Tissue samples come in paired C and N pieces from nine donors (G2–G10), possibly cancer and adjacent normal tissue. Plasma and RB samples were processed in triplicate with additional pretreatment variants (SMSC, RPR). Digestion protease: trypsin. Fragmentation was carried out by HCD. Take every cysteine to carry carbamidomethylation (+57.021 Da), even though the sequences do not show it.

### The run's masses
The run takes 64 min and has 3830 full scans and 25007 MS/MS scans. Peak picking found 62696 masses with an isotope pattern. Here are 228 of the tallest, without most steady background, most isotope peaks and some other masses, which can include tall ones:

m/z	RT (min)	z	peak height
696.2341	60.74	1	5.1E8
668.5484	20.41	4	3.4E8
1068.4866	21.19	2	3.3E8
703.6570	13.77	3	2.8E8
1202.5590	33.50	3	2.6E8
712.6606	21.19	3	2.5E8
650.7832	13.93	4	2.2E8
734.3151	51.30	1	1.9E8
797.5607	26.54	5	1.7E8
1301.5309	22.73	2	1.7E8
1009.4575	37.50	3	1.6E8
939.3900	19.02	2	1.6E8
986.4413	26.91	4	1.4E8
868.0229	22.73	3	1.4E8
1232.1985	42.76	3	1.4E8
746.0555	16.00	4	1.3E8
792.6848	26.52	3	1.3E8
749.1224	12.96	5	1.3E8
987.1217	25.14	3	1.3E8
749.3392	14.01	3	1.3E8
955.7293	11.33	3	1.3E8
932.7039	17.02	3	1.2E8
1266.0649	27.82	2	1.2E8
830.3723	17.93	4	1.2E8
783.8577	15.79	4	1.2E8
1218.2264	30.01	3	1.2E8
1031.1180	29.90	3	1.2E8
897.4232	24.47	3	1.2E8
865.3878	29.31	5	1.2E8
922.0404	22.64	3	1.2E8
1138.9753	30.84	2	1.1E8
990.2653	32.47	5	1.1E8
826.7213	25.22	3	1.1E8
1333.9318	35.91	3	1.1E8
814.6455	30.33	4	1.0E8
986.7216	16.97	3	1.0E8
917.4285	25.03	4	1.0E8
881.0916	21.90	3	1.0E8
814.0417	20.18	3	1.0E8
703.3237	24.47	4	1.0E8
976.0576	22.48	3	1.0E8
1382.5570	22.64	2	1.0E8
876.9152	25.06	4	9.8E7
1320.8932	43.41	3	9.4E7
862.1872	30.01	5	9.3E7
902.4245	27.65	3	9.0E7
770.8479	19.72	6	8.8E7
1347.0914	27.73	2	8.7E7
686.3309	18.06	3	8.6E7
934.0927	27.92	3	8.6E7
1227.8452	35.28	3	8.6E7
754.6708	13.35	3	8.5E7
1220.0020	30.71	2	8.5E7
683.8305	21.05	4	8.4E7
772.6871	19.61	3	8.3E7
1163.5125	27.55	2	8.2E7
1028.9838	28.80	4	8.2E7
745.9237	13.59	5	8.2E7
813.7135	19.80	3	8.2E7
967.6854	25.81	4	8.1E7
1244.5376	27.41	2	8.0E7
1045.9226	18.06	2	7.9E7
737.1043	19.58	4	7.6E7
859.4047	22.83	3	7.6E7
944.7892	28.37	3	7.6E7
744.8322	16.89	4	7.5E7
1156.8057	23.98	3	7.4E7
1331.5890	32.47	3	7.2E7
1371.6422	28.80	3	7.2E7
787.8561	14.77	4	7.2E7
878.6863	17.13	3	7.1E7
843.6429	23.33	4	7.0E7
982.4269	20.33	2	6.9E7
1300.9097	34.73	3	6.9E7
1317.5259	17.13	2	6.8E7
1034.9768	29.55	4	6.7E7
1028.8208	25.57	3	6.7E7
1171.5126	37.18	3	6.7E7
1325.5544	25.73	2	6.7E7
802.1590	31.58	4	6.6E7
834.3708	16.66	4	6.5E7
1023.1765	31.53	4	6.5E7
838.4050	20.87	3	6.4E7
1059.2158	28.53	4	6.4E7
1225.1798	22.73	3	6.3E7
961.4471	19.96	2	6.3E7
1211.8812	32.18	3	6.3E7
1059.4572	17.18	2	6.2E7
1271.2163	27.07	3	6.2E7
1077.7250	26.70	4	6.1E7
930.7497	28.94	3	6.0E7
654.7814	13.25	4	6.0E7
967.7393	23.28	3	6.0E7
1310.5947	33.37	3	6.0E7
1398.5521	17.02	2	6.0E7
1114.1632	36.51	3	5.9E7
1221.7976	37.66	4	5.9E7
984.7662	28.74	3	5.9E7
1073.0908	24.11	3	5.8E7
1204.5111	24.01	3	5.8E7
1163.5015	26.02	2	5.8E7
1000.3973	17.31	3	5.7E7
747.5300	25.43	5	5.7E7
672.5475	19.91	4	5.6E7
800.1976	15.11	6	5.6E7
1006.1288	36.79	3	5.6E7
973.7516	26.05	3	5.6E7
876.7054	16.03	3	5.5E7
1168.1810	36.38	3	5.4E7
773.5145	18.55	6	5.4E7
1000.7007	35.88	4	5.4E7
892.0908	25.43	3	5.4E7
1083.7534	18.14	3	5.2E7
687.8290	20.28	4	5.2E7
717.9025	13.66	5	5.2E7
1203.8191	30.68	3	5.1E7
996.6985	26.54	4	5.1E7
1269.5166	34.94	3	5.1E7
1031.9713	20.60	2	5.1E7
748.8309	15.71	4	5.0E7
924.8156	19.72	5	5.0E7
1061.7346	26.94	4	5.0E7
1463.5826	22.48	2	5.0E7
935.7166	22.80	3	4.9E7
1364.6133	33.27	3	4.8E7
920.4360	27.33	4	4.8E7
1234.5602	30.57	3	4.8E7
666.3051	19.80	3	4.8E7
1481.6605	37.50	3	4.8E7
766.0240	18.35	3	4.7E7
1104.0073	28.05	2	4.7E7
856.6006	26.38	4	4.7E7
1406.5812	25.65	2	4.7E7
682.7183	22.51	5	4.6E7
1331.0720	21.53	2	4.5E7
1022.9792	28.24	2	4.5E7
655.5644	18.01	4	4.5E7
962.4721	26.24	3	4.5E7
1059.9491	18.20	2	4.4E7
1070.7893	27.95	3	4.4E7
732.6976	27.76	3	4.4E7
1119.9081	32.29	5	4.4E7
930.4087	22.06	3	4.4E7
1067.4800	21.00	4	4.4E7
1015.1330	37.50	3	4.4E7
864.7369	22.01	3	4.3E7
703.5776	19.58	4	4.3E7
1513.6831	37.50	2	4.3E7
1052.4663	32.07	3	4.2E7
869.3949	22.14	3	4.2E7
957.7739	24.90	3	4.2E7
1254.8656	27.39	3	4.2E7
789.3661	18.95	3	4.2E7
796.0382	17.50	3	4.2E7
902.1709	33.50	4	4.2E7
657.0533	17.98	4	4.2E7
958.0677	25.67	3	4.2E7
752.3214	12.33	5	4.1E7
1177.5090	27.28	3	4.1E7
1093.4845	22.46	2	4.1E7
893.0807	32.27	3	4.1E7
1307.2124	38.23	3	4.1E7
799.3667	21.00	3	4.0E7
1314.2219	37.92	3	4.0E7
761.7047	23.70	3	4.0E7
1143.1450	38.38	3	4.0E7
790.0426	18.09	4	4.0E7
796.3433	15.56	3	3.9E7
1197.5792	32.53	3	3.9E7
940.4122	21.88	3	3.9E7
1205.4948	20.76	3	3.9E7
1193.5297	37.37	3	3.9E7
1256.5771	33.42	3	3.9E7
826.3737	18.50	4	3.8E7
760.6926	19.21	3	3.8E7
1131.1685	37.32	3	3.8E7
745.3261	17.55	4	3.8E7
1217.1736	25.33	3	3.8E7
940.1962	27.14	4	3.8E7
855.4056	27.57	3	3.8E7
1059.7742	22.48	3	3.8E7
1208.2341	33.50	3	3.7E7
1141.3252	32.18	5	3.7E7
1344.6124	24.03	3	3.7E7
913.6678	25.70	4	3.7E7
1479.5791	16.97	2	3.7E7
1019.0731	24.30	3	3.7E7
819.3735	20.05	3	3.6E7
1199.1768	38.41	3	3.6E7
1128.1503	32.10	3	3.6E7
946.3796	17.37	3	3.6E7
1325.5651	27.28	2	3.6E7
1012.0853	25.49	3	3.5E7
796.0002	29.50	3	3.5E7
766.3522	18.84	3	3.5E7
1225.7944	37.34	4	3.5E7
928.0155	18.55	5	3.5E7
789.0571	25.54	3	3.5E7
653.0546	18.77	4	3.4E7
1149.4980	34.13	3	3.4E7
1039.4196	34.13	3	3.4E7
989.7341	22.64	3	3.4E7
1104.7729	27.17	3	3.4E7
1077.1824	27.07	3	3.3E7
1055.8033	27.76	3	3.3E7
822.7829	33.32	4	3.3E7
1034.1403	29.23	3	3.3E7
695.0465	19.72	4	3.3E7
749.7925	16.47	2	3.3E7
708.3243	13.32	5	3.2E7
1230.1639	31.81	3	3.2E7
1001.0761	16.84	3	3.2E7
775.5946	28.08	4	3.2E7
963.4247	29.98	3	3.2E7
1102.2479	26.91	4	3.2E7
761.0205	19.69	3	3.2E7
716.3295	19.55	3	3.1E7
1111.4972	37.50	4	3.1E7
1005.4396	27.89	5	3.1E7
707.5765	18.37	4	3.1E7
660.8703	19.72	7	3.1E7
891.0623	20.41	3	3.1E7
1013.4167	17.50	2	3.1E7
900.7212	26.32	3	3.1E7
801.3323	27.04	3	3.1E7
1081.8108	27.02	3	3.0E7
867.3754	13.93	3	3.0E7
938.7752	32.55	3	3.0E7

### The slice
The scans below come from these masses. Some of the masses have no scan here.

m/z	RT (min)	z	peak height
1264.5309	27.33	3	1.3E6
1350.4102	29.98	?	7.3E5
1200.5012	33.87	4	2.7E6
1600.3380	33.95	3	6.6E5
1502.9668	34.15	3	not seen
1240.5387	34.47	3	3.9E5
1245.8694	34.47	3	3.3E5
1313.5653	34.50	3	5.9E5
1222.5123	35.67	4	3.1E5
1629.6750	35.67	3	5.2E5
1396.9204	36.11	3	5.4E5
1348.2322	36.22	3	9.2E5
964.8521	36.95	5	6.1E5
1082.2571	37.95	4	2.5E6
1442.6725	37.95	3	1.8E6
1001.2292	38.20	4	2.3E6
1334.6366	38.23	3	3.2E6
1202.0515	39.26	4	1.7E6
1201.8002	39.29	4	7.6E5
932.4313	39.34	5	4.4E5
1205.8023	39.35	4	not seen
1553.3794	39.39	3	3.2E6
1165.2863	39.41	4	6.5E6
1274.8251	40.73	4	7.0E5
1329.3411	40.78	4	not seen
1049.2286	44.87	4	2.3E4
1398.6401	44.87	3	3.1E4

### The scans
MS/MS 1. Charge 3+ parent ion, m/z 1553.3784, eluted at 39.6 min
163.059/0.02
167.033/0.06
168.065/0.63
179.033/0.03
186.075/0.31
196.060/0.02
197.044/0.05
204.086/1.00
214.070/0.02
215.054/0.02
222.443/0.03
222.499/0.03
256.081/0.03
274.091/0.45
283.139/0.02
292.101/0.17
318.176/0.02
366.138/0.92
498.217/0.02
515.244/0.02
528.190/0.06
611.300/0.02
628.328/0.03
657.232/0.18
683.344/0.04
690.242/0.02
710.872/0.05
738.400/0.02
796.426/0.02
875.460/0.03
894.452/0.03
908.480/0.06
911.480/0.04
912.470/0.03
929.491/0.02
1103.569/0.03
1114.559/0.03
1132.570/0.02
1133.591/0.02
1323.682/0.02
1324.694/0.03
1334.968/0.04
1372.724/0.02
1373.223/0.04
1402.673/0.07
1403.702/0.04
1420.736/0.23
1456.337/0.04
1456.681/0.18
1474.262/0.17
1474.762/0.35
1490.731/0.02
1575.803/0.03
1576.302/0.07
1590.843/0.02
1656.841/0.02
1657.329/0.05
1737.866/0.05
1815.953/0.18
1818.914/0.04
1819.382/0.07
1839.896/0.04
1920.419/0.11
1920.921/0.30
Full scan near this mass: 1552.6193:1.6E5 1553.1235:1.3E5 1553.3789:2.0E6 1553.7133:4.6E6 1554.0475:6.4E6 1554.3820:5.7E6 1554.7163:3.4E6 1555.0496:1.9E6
Putative IDs: {"IADTN[Glycan:HexNAc4Hex5NeuAc1]ITSIPQGLPPSLTELHLDGNK": 0.90}
Ions assigned: 168.065 = ox HexNAc-2H2O, 186.075 = ox HexNAc-H2O, 204.086 = ox HexNAc, 274.091 = ox NeuAc-H2O, 283.139 = int. PQG, 292.101 = ox NeuAc, 318.176 = y3, 366.138 = ox HexHexNAc, 498.217 = b5-NH3, 515.244 = b5, 528.190 = ox Hex2HexNAc, 611.300 = b6-NH3, 628.328 = b6, 657.232 = ox HexHexNAcNeuAc, 683.344 = y6, 710.872 = y13(2+), 796.426 = y7, 908.480 = y17(2+), 911.480 = b9-H2O, 912.470 = b9-NH3, 929.491 = b9, 1323.682 = y12, 1324.694 = b13, 1372.724 = Y0(2+), 1373.223 = Y0(2+)+i, 1403.702 = y13-NH3, 1420.736 = y13, 1474.262 = Y1(2+), 1474.762 = Y1(2+)+i, 1575.803 = Y2(2+), 1576.302 = Y2(2+)+i, 1590.843 = y15, 1737.866 = Y4(2+), 1815.953 = y17

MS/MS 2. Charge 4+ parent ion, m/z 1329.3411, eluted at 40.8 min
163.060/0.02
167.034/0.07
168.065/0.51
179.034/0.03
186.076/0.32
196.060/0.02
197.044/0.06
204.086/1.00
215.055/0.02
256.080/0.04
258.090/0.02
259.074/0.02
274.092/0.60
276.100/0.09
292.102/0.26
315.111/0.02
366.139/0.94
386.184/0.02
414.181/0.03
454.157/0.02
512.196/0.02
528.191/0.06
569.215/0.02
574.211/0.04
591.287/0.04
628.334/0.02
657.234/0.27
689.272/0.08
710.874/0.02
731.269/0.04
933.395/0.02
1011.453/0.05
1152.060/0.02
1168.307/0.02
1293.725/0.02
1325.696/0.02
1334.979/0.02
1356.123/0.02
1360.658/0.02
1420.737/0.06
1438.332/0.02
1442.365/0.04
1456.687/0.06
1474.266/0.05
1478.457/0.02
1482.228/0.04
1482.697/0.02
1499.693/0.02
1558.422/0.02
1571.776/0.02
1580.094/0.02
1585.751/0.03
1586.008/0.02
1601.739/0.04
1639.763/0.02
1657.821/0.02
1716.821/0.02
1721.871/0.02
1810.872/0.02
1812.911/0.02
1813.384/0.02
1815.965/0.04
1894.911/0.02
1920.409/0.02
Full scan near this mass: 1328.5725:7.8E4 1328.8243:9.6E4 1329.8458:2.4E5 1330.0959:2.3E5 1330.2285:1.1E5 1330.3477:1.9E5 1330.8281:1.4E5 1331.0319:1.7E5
Putative IDs: no reliable match

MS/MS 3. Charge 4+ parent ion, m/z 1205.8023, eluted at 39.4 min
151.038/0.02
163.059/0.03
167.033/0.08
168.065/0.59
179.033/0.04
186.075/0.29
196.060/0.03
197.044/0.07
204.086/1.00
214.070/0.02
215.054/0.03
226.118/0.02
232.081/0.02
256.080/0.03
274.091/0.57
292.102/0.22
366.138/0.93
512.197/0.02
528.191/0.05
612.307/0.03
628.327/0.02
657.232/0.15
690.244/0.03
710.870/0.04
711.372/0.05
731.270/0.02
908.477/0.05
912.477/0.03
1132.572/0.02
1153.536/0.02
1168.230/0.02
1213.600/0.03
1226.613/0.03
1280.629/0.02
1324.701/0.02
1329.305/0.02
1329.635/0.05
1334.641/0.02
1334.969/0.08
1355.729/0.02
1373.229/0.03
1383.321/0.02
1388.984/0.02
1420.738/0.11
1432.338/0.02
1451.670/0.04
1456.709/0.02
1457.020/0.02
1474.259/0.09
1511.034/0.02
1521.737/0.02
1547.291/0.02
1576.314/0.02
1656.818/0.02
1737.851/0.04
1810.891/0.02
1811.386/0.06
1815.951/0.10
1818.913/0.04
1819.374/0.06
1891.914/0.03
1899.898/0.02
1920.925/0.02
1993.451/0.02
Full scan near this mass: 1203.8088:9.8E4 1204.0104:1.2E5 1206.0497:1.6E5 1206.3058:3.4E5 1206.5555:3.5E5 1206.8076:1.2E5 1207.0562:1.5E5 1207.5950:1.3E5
Putative IDs: no peptide assigned

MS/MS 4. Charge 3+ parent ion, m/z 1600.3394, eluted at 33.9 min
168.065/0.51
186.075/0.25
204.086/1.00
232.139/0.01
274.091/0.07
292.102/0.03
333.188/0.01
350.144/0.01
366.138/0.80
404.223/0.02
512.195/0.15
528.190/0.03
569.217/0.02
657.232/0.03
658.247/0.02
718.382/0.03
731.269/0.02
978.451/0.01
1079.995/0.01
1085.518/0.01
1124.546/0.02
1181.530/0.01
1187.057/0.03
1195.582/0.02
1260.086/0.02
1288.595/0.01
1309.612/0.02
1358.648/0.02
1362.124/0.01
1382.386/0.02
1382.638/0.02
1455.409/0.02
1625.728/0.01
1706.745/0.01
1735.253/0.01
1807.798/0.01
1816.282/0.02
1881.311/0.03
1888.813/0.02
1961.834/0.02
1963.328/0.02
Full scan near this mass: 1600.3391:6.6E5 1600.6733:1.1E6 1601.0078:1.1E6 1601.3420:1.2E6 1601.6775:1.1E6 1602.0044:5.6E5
Putative IDs: {"ITPNNN[Glycan:HexNAc6Hex6Fuc1NeuAc1]GTYACFVSNLATGR isolated at M+1": 0.90}
Ions assigned: 168.065 = ox HexNAc-2H2O, 186.075 = ox HexNAc-H2O, 204.086 = ox HexNAc, 232.139 = y2, 274.091 = ox NeuAc-H2O, 292.102 = ox NeuAc, 333.188 = y3, 366.138 = ox HexHexNAc, 404.223 = y4, 512.195 = ox HexHexNAcFuc, 528.190 = ox Hex2HexNAc, 657.232 = ox HexHexNAcNeuAc, 718.382 = y7, 978.451 = y18(2+), 1085.518 = Y0(2+), 1124.546 = y10, 1187.057 = Y1(2+), 1195.582 = y11, 1260.086 = Y1+Fuc(2+), 1288.595 = Y2(2+), 1358.648 = y12

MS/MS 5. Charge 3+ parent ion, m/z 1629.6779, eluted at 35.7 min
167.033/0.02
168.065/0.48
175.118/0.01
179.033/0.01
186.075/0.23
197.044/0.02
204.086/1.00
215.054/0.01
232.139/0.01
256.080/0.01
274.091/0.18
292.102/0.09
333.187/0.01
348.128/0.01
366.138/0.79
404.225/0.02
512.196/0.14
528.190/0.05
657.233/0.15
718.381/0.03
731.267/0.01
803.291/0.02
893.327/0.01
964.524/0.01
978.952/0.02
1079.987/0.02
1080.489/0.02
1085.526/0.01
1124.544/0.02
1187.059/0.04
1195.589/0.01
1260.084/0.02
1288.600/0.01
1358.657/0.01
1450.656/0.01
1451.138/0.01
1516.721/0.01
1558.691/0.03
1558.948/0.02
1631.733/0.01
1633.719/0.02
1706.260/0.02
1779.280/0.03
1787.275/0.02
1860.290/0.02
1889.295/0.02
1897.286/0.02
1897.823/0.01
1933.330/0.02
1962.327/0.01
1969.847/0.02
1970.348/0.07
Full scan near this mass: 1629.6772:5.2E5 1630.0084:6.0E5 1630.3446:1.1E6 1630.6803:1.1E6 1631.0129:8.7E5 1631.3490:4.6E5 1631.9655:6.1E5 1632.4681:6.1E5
Putative IDs: {"ITPNNN[Glycan:HexNAc5Hex6Fuc1NeuAc2]GTYACFVSNLATGR isolated at M+1": 0.90}
Ions assigned: 168.065 = ox HexNAc-2H2O, 175.118 = y1, 186.075 = ox HexNAc-H2O, 204.086 = ox HexNAc, 232.139 = y2, 274.091 = ox NeuAc-H2O, 292.102 = ox NeuAc, 333.187 = y3, 366.138 = ox HexHexNAc, 404.225 = y4, 512.196 = ox HexHexNAcFuc, 528.190 = ox Hex2HexNAc, 657.233 = ox HexHexNAcNeuAc, 718.381 = y7, 964.524 = y9, 1085.526 = Y0(2+), 1124.544 = y10, 1187.059 = Y1(2+), 1195.589 = y11, 1260.084 = Y1+Fuc(2+), 1288.600 = Y2(2+), 1358.657 = y12, 1450.656 = Y4(2+), 1516.721 = y14

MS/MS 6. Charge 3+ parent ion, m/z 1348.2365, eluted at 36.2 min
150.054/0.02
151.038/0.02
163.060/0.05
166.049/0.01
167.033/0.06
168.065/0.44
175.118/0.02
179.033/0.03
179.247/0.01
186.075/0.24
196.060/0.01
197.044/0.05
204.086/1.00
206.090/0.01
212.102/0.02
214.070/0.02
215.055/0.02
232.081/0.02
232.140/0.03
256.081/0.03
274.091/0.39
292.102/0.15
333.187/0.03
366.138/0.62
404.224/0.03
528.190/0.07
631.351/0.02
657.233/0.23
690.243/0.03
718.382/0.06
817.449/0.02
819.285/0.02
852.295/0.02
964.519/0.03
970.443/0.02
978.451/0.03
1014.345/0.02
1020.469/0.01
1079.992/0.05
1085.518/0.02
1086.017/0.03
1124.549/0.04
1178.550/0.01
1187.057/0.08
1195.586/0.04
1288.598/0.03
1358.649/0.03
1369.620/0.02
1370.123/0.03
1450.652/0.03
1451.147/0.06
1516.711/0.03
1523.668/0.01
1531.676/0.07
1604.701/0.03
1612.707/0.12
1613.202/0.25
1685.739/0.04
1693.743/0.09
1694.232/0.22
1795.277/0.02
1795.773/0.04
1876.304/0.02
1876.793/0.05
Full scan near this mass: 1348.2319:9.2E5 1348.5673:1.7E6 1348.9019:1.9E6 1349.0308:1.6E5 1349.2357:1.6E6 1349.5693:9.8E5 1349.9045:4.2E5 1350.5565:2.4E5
Putative IDs: {"ITPNNN[Glycan:HexNAc3Hex6NeuAc1]GTYACFVSNLATGR": 0.90}
Ions assigned: 168.065 = ox HexNAc-2H2O, 175.118 = y1, 186.075 = ox HexNAc-H2O, 204.086 = ox HexNAc, 212.102 = int. PN, 232.140 = y2, 274.091 = ox NeuAc-H2O, 292.102 = ox NeuAc, 333.187 = y3, 366.138 = ox HexHexNAc, 404.224 = y4, 528.190 = ox Hex2HexNAc, 631.351 = y6, 657.233 = ox HexHexNAcNeuAc, 718.382 = y7, 817.449 = y8, 964.519 = y9, 978.451 = y18(2+), 1020.469 = y19-NH3(2+), 1085.518 = Y0(2+), 1086.017 = Y0(2+)+i, 1124.549 = y10, 1178.550 = y11-NH3, 1187.057 = Y1(2+), 1195.586 = y11, 1288.598 = Y2(2+), 1358.649 = y12, 1369.620 = Y3(2+), 1370.123 = Y3(2+)+i, 1450.652 = Y4(2+), 1451.147 = Y4(2+)+i, 1516.711 = y14, 1531.676 = Y5(2+)

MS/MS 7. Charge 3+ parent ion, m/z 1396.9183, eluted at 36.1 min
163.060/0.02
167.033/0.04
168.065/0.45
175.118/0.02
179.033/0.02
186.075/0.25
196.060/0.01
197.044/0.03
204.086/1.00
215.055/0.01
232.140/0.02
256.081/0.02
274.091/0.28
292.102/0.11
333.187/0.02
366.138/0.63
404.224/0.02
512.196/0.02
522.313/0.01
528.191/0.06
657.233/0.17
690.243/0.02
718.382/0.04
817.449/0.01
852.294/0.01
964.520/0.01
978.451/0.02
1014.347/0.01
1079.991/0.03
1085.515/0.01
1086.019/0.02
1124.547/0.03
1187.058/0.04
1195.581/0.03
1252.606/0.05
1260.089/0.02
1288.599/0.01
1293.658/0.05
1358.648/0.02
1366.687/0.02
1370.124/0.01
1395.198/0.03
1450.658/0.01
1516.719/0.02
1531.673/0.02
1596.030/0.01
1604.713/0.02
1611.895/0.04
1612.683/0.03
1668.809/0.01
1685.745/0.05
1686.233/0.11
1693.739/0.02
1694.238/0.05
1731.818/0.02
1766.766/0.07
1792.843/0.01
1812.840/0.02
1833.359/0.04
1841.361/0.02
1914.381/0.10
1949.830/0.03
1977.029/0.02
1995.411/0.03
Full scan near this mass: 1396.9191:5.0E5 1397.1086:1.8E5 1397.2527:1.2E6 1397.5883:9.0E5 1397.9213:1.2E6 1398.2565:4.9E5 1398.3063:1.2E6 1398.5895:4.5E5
Putative IDs: {"ITPNNN[Glycan:HexNAc3Hex6Fuc1NeuAc1]GTYACFVSNLATGR": 0.90}
Ions assigned: 168.065 = ox HexNAc-2H2O, 175.118 = y1, 186.075 = ox HexNAc-H2O, 204.086 = ox HexNAc, 232.140 = y2, 274.091 = ox NeuAc-H2O, 292.102 = ox NeuAc, 333.187 = y3, 366.138 = ox HexHexNAc, 404.224 = y4, 512.196 = ox HexHexNAcFuc, 528.191 = ox Hex2HexNAc, 657.233 = ox HexHexNAcNeuAc, 718.382 = y7, 817.449 = y8, 964.520 = y9, 978.451 = y18(2+), 1085.515 = Y0(2+), 1086.019 = Y0(2+)+i, 1124.547 = y10, 1187.058 = Y1(2+), 1195.581 = y11, 1260.089 = Y1+Fuc(2+), 1288.599 = Y2(2+), 1358.648 = y12, 1450.658 = Y4(2+), 1516.719 = y14, 1531.673 = Y5(2+)

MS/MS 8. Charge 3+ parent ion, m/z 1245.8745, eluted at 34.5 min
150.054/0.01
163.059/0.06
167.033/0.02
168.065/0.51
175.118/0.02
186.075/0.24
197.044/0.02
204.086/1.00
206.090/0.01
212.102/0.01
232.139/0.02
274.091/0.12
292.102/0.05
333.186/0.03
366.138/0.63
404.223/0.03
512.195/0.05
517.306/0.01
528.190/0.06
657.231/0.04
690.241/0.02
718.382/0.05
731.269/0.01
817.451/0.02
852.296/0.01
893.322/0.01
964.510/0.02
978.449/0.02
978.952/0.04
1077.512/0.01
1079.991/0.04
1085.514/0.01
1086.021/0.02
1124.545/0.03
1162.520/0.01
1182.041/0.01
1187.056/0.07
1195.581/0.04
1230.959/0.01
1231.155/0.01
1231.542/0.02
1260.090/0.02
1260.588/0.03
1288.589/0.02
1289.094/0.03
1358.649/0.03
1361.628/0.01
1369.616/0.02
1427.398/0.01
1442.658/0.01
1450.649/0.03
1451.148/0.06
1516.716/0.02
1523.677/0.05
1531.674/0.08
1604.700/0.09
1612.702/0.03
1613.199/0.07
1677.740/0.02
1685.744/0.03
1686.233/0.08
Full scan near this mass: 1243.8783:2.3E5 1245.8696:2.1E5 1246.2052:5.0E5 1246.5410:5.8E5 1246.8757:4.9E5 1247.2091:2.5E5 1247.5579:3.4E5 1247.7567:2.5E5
Putative IDs: {"ITPNNNGTYACFVSNLATGR with an N-glycan of about 1566 Da, composition not settled": 0.90}
Ions assigned: 168.065 = ox HexNAc-2H2O, 175.118 = y1, 186.075 = ox HexNAc-H2O, 204.086 = ox HexNAc, 212.102 = int. PN, 232.139 = y2, 333.186 = y3, 366.138 = ox HexHexNAc, 404.223 = y4, 512.195 = ox HexHexNAcFuc, 517.306 = y5, 528.190 = ox Hex2HexNAc, 718.382 = y7, 817.451 = y8, 964.510 = y9, 978.449 = y18(2+), 978.952 = y18(2+)+i, 1085.514 = Y0(2+), 1086.021 = Y0(2+)+i, 1124.545 = y10, 1187.056 = Y1(2+), 1195.581 = y11, 1260.090 = Y1+Fuc(2+), 1260.588 = Y1+Fuc(2+)+i, 1288.589 = Y2(2+), 1289.094 = Y2(2+)+i, 1358.649 = y12, 1361.628 = Y2+Fuc(2+), 1369.616 = Y3(2+), 1442.658 = y13-NH3, 1450.649 = Y4(2+), 1451.148 = Y4(2+)+i, 1516.716 = y14, 1531.674 = Y5(2+)

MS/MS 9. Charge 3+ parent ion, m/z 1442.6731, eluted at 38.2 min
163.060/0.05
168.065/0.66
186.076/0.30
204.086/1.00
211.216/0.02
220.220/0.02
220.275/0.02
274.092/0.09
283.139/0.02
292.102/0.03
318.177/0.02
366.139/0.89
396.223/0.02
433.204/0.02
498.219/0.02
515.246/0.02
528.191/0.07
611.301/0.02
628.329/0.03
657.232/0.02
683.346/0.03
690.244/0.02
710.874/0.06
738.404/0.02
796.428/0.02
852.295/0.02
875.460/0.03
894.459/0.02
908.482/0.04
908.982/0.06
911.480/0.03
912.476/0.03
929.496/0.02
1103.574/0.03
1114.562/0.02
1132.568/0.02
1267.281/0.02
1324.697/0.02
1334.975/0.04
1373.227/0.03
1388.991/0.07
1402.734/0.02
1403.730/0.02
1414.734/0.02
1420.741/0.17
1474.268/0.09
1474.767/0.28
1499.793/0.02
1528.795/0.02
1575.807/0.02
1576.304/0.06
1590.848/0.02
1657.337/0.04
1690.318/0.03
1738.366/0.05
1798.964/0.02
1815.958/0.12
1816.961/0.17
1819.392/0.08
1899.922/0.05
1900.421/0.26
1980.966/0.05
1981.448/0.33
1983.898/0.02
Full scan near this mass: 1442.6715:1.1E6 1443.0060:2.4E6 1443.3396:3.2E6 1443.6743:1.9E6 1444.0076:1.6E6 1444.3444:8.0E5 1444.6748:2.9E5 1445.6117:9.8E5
Putative IDs: {"IADTNITSIPQGLPPSLTELHLDGNK with an N-glycan of about 1582 Da, composition not settled": 0.90}
Ions assigned: 168.065 = ox HexNAc-2H2O, 186.076 = ox HexNAc-H2O, 204.086 = ox HexNAc, 283.139 = int. PQG, 318.177 = y3, 366.139 = ox HexHexNAc, 396.223 = int. IPQG, 433.204 = y4, 498.219 = b5-NH3, 515.246 = b5, 528.191 = ox Hex2HexNAc, 611.301 = b6-NH3, 628.329 = b6, 683.346 = y6, 710.874 = y13(2+), 796.428 = y7, 908.482 = y17(2+), 908.982 = y17(2+)+i, 911.480 = b9-H2O, 912.476 = b9-H2O+i, 929.496 = b9, 1402.734 = y13-H2O, 1403.730 = y13-H2O+i, 1420.741 = y13, 1474.268 = Y1(2+), 1474.767 = Y1(2+)+i, 1575.807 = Y2(2+), 1576.304 = Y2(2+)+i, 1590.848 = y15, 1815.958 = y17, 1816.961 = y17+i

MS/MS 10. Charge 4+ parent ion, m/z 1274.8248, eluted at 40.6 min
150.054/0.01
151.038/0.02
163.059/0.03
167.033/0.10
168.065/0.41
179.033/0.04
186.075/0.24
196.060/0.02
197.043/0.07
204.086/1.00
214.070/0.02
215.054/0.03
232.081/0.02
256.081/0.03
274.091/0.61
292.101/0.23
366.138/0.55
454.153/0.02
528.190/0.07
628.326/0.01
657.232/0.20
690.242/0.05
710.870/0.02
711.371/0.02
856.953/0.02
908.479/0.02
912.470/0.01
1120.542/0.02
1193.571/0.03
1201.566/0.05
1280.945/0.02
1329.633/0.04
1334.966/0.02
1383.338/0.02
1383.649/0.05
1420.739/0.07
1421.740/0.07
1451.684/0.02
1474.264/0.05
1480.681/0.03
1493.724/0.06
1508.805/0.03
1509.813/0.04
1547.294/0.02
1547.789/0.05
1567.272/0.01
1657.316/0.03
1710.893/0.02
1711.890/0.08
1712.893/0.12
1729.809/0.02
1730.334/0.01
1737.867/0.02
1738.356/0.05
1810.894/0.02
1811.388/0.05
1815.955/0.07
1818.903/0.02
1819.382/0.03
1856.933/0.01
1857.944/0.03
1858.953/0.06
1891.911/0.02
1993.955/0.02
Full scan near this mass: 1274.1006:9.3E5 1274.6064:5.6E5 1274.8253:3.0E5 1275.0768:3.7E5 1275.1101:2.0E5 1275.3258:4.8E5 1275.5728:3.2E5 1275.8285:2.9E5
Putative IDs: unassigned

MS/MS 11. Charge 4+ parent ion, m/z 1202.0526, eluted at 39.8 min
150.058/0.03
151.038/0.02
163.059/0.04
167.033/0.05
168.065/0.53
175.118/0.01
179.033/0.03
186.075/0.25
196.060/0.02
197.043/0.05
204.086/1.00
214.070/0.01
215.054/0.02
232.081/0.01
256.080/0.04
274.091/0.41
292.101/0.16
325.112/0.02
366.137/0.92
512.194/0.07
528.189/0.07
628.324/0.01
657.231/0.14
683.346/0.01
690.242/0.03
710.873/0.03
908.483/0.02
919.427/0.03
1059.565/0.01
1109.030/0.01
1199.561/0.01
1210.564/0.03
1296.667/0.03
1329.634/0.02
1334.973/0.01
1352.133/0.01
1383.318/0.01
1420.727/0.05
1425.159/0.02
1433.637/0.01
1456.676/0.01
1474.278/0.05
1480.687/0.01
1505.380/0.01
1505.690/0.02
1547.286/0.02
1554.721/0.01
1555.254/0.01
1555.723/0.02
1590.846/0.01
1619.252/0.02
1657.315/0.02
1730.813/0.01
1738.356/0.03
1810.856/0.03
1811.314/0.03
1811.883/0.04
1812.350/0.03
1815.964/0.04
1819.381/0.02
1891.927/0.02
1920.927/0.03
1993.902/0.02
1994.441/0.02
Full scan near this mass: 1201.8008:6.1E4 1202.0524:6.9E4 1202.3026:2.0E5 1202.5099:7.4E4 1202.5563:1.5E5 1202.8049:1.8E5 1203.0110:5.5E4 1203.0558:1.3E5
Putative IDs: {"IADTN[Glycan:HexNAc4Hex5Fuc1NeuAc1]ITSIPQGLPPSLTELHLDGNK isolated at M+1": 0.90}
Ions assigned: 168.065 = ox HexNAc-2H2O, 186.075 = ox HexNAc-H2O, 204.086 = ox HexNAc, 274.091 = ox NeuAc-H2O, 292.101 = ox NeuAc, 366.137 = ox HexHexNAc, 512.194 = ox HexHexNAcFuc, 528.189 = ox Hex2HexNAc, 628.324 = b6, 657.231 = ox HexHexNAcNeuAc, 683.346 = y6, 710.873 = y13(2+), 908.483 = y17(2+), 1474.278 = Y1(2+), 1547.286 = Y1+Fuc(2+), 1590.846 = y15, 1815.964 = y17

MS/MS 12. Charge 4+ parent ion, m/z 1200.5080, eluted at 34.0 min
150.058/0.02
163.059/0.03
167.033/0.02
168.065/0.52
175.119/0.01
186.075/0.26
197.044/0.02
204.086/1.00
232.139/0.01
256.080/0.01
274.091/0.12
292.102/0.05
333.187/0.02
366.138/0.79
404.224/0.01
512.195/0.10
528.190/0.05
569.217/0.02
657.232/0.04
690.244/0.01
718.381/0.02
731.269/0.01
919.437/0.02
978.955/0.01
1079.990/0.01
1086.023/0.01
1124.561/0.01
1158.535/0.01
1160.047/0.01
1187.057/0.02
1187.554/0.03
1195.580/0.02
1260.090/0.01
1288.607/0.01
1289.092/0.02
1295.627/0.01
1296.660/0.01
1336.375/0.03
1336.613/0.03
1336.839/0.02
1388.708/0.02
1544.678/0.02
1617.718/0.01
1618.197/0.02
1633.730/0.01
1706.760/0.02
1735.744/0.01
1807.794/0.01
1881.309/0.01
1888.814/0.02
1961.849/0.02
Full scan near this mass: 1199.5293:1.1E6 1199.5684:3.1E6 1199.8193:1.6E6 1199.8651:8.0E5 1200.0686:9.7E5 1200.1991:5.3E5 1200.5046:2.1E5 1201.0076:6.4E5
Putative IDs: {"ITPNNN[Glycan:HexNAc6Hex6Fuc1NeuAc1]GTYACFVSNLATGR isolated at M+1": 0.90}
Ions assigned: 168.065 = ox HexNAc-2H2O, 175.119 = y1, 186.075 = ox HexNAc-H2O, 204.086 = ox HexNAc, 232.139 = y2, 274.091 = ox NeuAc-H2O, 292.102 = ox NeuAc, 333.187 = y3, 366.138 = ox HexHexNAc, 404.224 = y4, 512.195 = ox HexHexNAcFuc, 528.190 = ox Hex2HexNAc, 657.232 = ox HexHexNAcNeuAc, 718.381 = y7, 1187.057 = Y1(2+), 1187.554 = Y1(2+)+i, 1195.580 = y11, 1260.090 = Y1+Fuc(2+)

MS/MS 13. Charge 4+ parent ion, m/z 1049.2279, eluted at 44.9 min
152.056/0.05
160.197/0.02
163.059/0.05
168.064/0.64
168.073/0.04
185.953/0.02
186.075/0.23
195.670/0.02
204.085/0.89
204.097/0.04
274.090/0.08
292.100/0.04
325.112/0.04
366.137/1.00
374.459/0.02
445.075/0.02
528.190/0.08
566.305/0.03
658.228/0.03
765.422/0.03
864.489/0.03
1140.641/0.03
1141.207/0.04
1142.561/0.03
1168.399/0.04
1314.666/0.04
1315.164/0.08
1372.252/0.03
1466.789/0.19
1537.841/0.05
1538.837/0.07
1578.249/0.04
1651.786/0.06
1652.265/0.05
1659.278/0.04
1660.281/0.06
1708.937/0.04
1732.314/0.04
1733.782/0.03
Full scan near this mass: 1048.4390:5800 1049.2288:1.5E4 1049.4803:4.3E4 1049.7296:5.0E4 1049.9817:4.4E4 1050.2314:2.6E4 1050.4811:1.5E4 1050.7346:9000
Putative IDs: {"NCTTLQGLAPGTAYLVTVTAAFR carrying about 1769 Da of N-glycan of unsettled composition": 0.90}
Ions assigned: 168.064 = ox HexNAc-2H2O, 186.075 = ox HexNAc-H2O, 204.085 = ox HexNAc, 366.137 = ox HexHexNAc, 528.190 = ox Hex2HexNAc, 765.422 = y7, 864.489 = y8, 1140.641 = y10, 1314.666 = Y1(2+), 1315.164 = Y1(2+)+i, 1466.789 = y14, 1537.841 = y15, 1538.837 = y15+i, 1578.249 = Y4(2+), 1659.278 = Y5(2+)

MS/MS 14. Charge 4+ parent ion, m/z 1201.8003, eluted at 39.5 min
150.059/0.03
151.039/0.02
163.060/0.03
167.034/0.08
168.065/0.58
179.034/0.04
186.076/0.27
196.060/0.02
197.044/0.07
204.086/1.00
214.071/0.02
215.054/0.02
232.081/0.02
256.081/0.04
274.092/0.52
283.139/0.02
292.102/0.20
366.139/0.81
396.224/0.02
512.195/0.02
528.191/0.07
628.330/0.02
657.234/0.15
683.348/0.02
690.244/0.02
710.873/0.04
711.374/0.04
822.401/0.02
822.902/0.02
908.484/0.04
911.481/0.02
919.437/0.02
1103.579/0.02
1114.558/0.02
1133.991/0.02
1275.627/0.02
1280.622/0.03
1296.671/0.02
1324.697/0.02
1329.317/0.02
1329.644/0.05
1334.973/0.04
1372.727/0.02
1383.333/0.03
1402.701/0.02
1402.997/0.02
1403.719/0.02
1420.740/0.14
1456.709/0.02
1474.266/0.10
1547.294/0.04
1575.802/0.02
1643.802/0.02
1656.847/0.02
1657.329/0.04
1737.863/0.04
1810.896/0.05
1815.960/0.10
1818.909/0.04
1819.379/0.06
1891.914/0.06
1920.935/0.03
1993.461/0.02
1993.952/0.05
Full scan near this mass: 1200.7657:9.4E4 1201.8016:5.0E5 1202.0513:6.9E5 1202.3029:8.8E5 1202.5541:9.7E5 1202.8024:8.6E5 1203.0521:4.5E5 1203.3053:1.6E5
Putative IDs: no reliable match

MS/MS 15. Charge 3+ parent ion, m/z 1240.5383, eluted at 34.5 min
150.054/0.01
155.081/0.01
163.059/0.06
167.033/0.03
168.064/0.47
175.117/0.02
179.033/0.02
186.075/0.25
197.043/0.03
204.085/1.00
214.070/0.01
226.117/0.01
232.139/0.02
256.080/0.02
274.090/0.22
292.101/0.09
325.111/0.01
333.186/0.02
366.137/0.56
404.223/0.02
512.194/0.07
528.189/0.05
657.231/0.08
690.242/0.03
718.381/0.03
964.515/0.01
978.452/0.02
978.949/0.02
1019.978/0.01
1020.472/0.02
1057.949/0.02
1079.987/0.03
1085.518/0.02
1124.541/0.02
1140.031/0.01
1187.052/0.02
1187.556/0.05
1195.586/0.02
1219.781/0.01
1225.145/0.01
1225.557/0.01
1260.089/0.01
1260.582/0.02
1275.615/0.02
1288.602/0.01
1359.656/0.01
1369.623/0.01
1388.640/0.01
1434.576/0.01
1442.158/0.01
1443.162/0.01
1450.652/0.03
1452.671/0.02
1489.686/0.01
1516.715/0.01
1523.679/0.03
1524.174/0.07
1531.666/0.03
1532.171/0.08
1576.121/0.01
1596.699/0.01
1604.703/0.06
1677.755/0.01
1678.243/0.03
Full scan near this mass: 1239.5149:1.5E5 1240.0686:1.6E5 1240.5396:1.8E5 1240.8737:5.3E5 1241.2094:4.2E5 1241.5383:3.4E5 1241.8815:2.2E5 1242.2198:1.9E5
Putative IDs: {"ITPNNNGTYACFVSNLATGR carrying about 1550 Da of N-glycan of unsettled composition": 0.90}
Ions assigned: 168.064 = ox HexNAc-2H2O, 175.117 = y1, 186.075 = ox HexNAc-H2O, 204.085 = ox HexNAc, 232.139 = y2, 333.186 = y3, 366.137 = ox HexHexNAc, 404.223 = y4, 512.194 = ox HexHexNAcFuc, 528.189 = ox Hex2HexNAc, 718.381 = y7, 964.515 = y9, 978.452 = y18(2+), 978.949 = y18(2+)+i, 1019.978 = y19-H2O(2+), 1020.472 = y19-NH3(2+), 1085.518 = Y0(2+), 1124.541 = y10, 1187.052 = Y1(2+), 1187.556 = Y1(2+)+i, 1195.586 = y11, 1260.089 = Y1+Fuc(2+), 1260.582 = Y1+Fuc(2+)+i, 1288.602 = Y2(2+), 1369.623 = Y3(2+), 1450.652 = Y4(2+), 1516.715 = y14, 1531.666 = Y5(2+), 1532.171 = Y5(2+)+i

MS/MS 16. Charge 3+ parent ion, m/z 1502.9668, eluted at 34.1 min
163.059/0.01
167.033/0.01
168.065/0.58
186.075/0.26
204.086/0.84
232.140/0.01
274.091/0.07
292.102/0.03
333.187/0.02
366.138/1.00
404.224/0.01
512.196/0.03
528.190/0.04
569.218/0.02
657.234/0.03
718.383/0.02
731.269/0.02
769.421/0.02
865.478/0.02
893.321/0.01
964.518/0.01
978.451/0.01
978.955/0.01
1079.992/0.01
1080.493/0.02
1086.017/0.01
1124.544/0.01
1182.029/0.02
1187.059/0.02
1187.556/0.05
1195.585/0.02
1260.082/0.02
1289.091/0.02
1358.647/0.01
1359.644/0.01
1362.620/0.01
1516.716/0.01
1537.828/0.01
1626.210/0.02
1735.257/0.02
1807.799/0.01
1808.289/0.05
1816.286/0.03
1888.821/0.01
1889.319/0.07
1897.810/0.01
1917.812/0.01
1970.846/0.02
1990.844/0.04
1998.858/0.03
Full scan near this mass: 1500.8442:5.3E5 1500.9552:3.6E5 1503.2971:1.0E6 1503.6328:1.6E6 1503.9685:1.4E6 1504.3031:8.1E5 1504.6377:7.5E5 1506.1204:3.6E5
Putative IDs: {"ITPNNNGTYACFVSNLATGR plus an N-glycan near 2337 Da; its composition is open": 0.90}
Ions assigned: 168.065 = ox HexNAc-2H2O, 186.075 = ox HexNAc-H2O, 204.086 = ox HexNAc, 232.140 = y2, 333.187 = y3, 366.138 = ox HexHexNAc, 404.224 = y4, 512.196 = ox HexHexNAcFuc, 528.190 = ox Hex2HexNAc, 718.383 = y7, 964.518 = y9, 978.451 = y18(2+), 978.955 = y18(2+)+i, 1124.544 = y10, 1187.059 = Y1(2+), 1187.556 = Y1(2+)+i, 1195.585 = y11, 1260.082 = Y1+Fuc(2+), 1358.647 = y12, 1359.644 = y12+i, 1516.716 = y14

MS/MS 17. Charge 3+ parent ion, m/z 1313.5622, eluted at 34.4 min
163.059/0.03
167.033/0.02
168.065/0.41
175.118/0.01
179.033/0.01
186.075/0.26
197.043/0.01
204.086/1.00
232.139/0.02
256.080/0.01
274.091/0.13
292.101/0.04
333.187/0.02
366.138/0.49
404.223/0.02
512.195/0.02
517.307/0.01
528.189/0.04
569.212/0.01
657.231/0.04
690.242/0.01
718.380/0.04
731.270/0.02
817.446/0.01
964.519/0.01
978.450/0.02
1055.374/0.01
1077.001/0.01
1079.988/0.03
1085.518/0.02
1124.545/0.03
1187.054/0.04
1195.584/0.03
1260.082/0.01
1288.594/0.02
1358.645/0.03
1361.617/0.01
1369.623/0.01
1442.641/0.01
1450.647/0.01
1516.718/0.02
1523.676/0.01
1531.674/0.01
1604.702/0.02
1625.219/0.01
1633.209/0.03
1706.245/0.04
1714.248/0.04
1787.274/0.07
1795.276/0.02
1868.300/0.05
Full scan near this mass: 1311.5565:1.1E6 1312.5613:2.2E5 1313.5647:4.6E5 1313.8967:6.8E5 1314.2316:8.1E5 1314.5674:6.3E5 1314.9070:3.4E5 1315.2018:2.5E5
Putative IDs: {"ITPNNNGTYACFVSNLATGR plus an N-glycan near 1769 Da; its composition is open": 0.90}
Ions assigned: 168.065 = ox HexNAc-2H2O, 175.118 = y1, 186.075 = ox HexNAc-H2O, 204.086 = ox HexNAc, 232.139 = y2, 333.187 = y3, 366.138 = ox HexHexNAc, 404.223 = y4, 512.195 = ox HexHexNAcFuc, 517.307 = y5, 528.189 = ox Hex2HexNAc, 718.380 = y7, 817.446 = y8, 964.519 = y9, 978.450 = y18(2+), 1085.518 = Y0(2+), 1124.545 = y10, 1187.054 = Y1(2+), 1195.584 = y11, 1260.082 = Y1+Fuc(2+), 1288.594 = Y2(2+), 1358.645 = y12, 1361.617 = Y2+Fuc(2+), 1369.623 = Y3(2+), 1450.647 = Y4(2+), 1516.718 = y14, 1531.674 = Y5(2+)

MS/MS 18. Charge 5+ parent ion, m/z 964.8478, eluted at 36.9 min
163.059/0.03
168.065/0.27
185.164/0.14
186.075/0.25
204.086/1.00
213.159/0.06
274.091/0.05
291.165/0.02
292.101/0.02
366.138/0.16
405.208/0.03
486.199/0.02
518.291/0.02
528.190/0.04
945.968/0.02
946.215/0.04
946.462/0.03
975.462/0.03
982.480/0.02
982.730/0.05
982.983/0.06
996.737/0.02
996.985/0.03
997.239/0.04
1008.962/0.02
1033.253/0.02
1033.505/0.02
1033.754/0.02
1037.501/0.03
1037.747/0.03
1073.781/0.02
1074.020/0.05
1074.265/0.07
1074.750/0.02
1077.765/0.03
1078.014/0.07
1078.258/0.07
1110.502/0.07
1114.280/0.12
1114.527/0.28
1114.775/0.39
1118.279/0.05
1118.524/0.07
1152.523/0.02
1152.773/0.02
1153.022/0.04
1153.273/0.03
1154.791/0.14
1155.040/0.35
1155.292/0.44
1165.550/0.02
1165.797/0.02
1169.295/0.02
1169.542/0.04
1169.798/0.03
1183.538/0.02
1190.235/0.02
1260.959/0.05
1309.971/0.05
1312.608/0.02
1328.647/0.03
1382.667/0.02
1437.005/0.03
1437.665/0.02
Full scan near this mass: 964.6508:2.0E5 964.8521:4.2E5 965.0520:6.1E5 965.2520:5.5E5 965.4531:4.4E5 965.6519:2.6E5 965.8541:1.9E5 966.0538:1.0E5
Putative IDs: unknown

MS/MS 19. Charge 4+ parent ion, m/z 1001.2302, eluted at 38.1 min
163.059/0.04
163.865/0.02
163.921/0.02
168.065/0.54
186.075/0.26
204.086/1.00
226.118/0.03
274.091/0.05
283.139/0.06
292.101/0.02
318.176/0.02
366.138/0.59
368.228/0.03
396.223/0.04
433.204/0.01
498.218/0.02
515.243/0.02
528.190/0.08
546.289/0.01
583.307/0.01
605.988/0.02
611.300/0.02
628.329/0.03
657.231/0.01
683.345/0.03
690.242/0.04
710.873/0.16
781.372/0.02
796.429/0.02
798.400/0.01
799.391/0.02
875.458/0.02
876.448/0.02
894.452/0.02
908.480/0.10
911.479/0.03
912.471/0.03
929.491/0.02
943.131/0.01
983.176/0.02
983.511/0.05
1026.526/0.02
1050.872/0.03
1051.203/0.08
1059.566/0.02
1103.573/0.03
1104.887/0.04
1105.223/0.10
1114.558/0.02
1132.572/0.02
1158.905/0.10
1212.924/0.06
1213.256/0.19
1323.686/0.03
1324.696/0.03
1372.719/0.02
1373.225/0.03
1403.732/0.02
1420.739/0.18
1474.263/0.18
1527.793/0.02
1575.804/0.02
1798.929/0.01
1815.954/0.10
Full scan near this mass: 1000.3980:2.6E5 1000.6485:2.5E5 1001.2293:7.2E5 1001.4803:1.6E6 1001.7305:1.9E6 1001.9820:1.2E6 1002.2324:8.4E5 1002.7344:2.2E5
Putative IDs: {"IADTNITSIPQGLPPSLTELHLDGNK with an N-glycan of about 1257 Da, composition not settled": 0.90}
Ions assigned: 168.065 = ox HexNAc-2H2O, 186.075 = ox HexNAc-H2O, 204.086 = ox HexNAc, 226.118 = int. PQ, 283.139 = int. PQG, 318.176 = y3, 366.138 = ox HexHexNAc, 396.223 = int. IPQG, 433.204 = y4, 498.218 = b5-NH3, 515.243 = b5, 528.190 = ox Hex2HexNAc, 546.289 = y5, 605.988 = y17(3+), 611.300 = b6-NH3, 628.329 = b6, 683.345 = y6, 710.873 = y13(2+), 796.429 = y7, 798.400 = b8-H2O, 908.480 = y17(2+), 911.479 = b9-H2O, 912.471 = b9-NH3, 929.491 = b9, 983.176 = Y1(3+), 983.511 = Y1(3+)+i, 1026.526 = y9, 1050.872 = Y2(3+), 1051.203 = Y2(3+)+i, 1104.887 = Y3(3+), 1105.223 = Y3(3+)+i, 1158.905 = Y4(3+), 1212.924 = Y5(3+), 1213.256 = Y5(3+)+i, 1323.686 = y12, 1324.696 = b13, 1372.719 = Y0(2+), 1373.225 = Y0(2+)+i, 1420.739 = y13, 1474.263 = Y1(2+), 1575.804 = Y2(2+), 1798.929 = y17-NH3, 1815.954 = y17

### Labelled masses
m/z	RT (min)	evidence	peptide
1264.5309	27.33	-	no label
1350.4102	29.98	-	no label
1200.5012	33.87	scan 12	ITPNNN[Glycan:HexNAc6Hex6Fuc1NeuAc1]GTYACFVSNLATGR isolated at M+1
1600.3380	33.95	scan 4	ITPNNN[Glycan:HexNAc6Hex6Fuc1NeuAc1]GTYACFVSNLATGR isolated at M+1
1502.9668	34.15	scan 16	ITPNNNGTYACFVSNLATGR plus an N-glycan near 2337 Da; its composition is open
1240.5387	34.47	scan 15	ITPNNNGTYACFVSNLATGR, glycosylated (about 1550 Da of glycan, composition uncertain)
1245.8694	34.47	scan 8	ITPNNNGTYACFVSNLATGR carrying about 1566 Da of N-glycan of unsettled composition
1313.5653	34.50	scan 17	ITPNNNGTYACFVSNLATGR plus an N-glycan near 1769 Da; its composition is open
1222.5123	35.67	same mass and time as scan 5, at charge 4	ITPNNN[Glycan:HexNAc5Hex6Fuc1NeuAc2]GTYACFVSNLATGR isolated at M+1
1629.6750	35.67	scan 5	ITPNNN[Glycan:HexNAc5Hex6Fuc1NeuAc2]GTYACFVSNLATGR isolated at M+1
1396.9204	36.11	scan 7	ITPNNN[Glycan:HexNAc3Hex6Fuc1NeuAc1]GTYACFVSNLATGR
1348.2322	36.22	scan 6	ITPNNN[Glycan:HexNAc3Hex6NeuAc1]GTYACFVSNLATGR
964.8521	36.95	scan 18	no label
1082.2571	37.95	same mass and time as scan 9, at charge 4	IADTNITSIPQGLPPSLTELHLDGNK carrying about 1582 Da of N-glycan of unsettled composition
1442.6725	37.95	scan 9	IADTNITSIPQGLPPSLTELHLDGNK plus an N-glycan near 1582 Da; its composition is open
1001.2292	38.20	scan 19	IADTNITSIPQGLPPSLTELHLDGNK with an N-glycan of about 1257 Da, composition not settled
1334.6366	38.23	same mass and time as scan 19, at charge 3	IADTNITSIPQGLPPSLTELHLDGNK, glycosylated (about 1257 Da of glycan, composition uncertain)
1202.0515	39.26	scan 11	IADTN[Glycan:HexNAc4Hex5Fuc1NeuAc1]ITSIPQGLPPSLTELHLDGNK isolated at M+1
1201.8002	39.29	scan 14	no label
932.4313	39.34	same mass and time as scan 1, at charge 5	IADTN[Glycan:HexNAc4Hex5NeuAc1]ITSIPQGLPPSLTELHLDGNK
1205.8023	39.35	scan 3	no label
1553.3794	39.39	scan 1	IADTN[Glycan:HexNAc4Hex5NeuAc1]ITSIPQGLPPSLTELHLDGNK
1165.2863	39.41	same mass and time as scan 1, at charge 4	IADTN[Glycan:HexNAc4Hex5NeuAc1]ITSIPQGLPPSLTELHLDGNK
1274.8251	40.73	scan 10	no label
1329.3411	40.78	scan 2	no label
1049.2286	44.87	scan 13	NCTTLQGLAPGTAYLVTVTAAFR carrying about 1769 Da of N-glycan of unsettled composition
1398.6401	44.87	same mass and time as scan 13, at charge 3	NCTTLQGLAPGTAYLVTVTAAFR plus an N-glycan near 1769 Da; its composition is open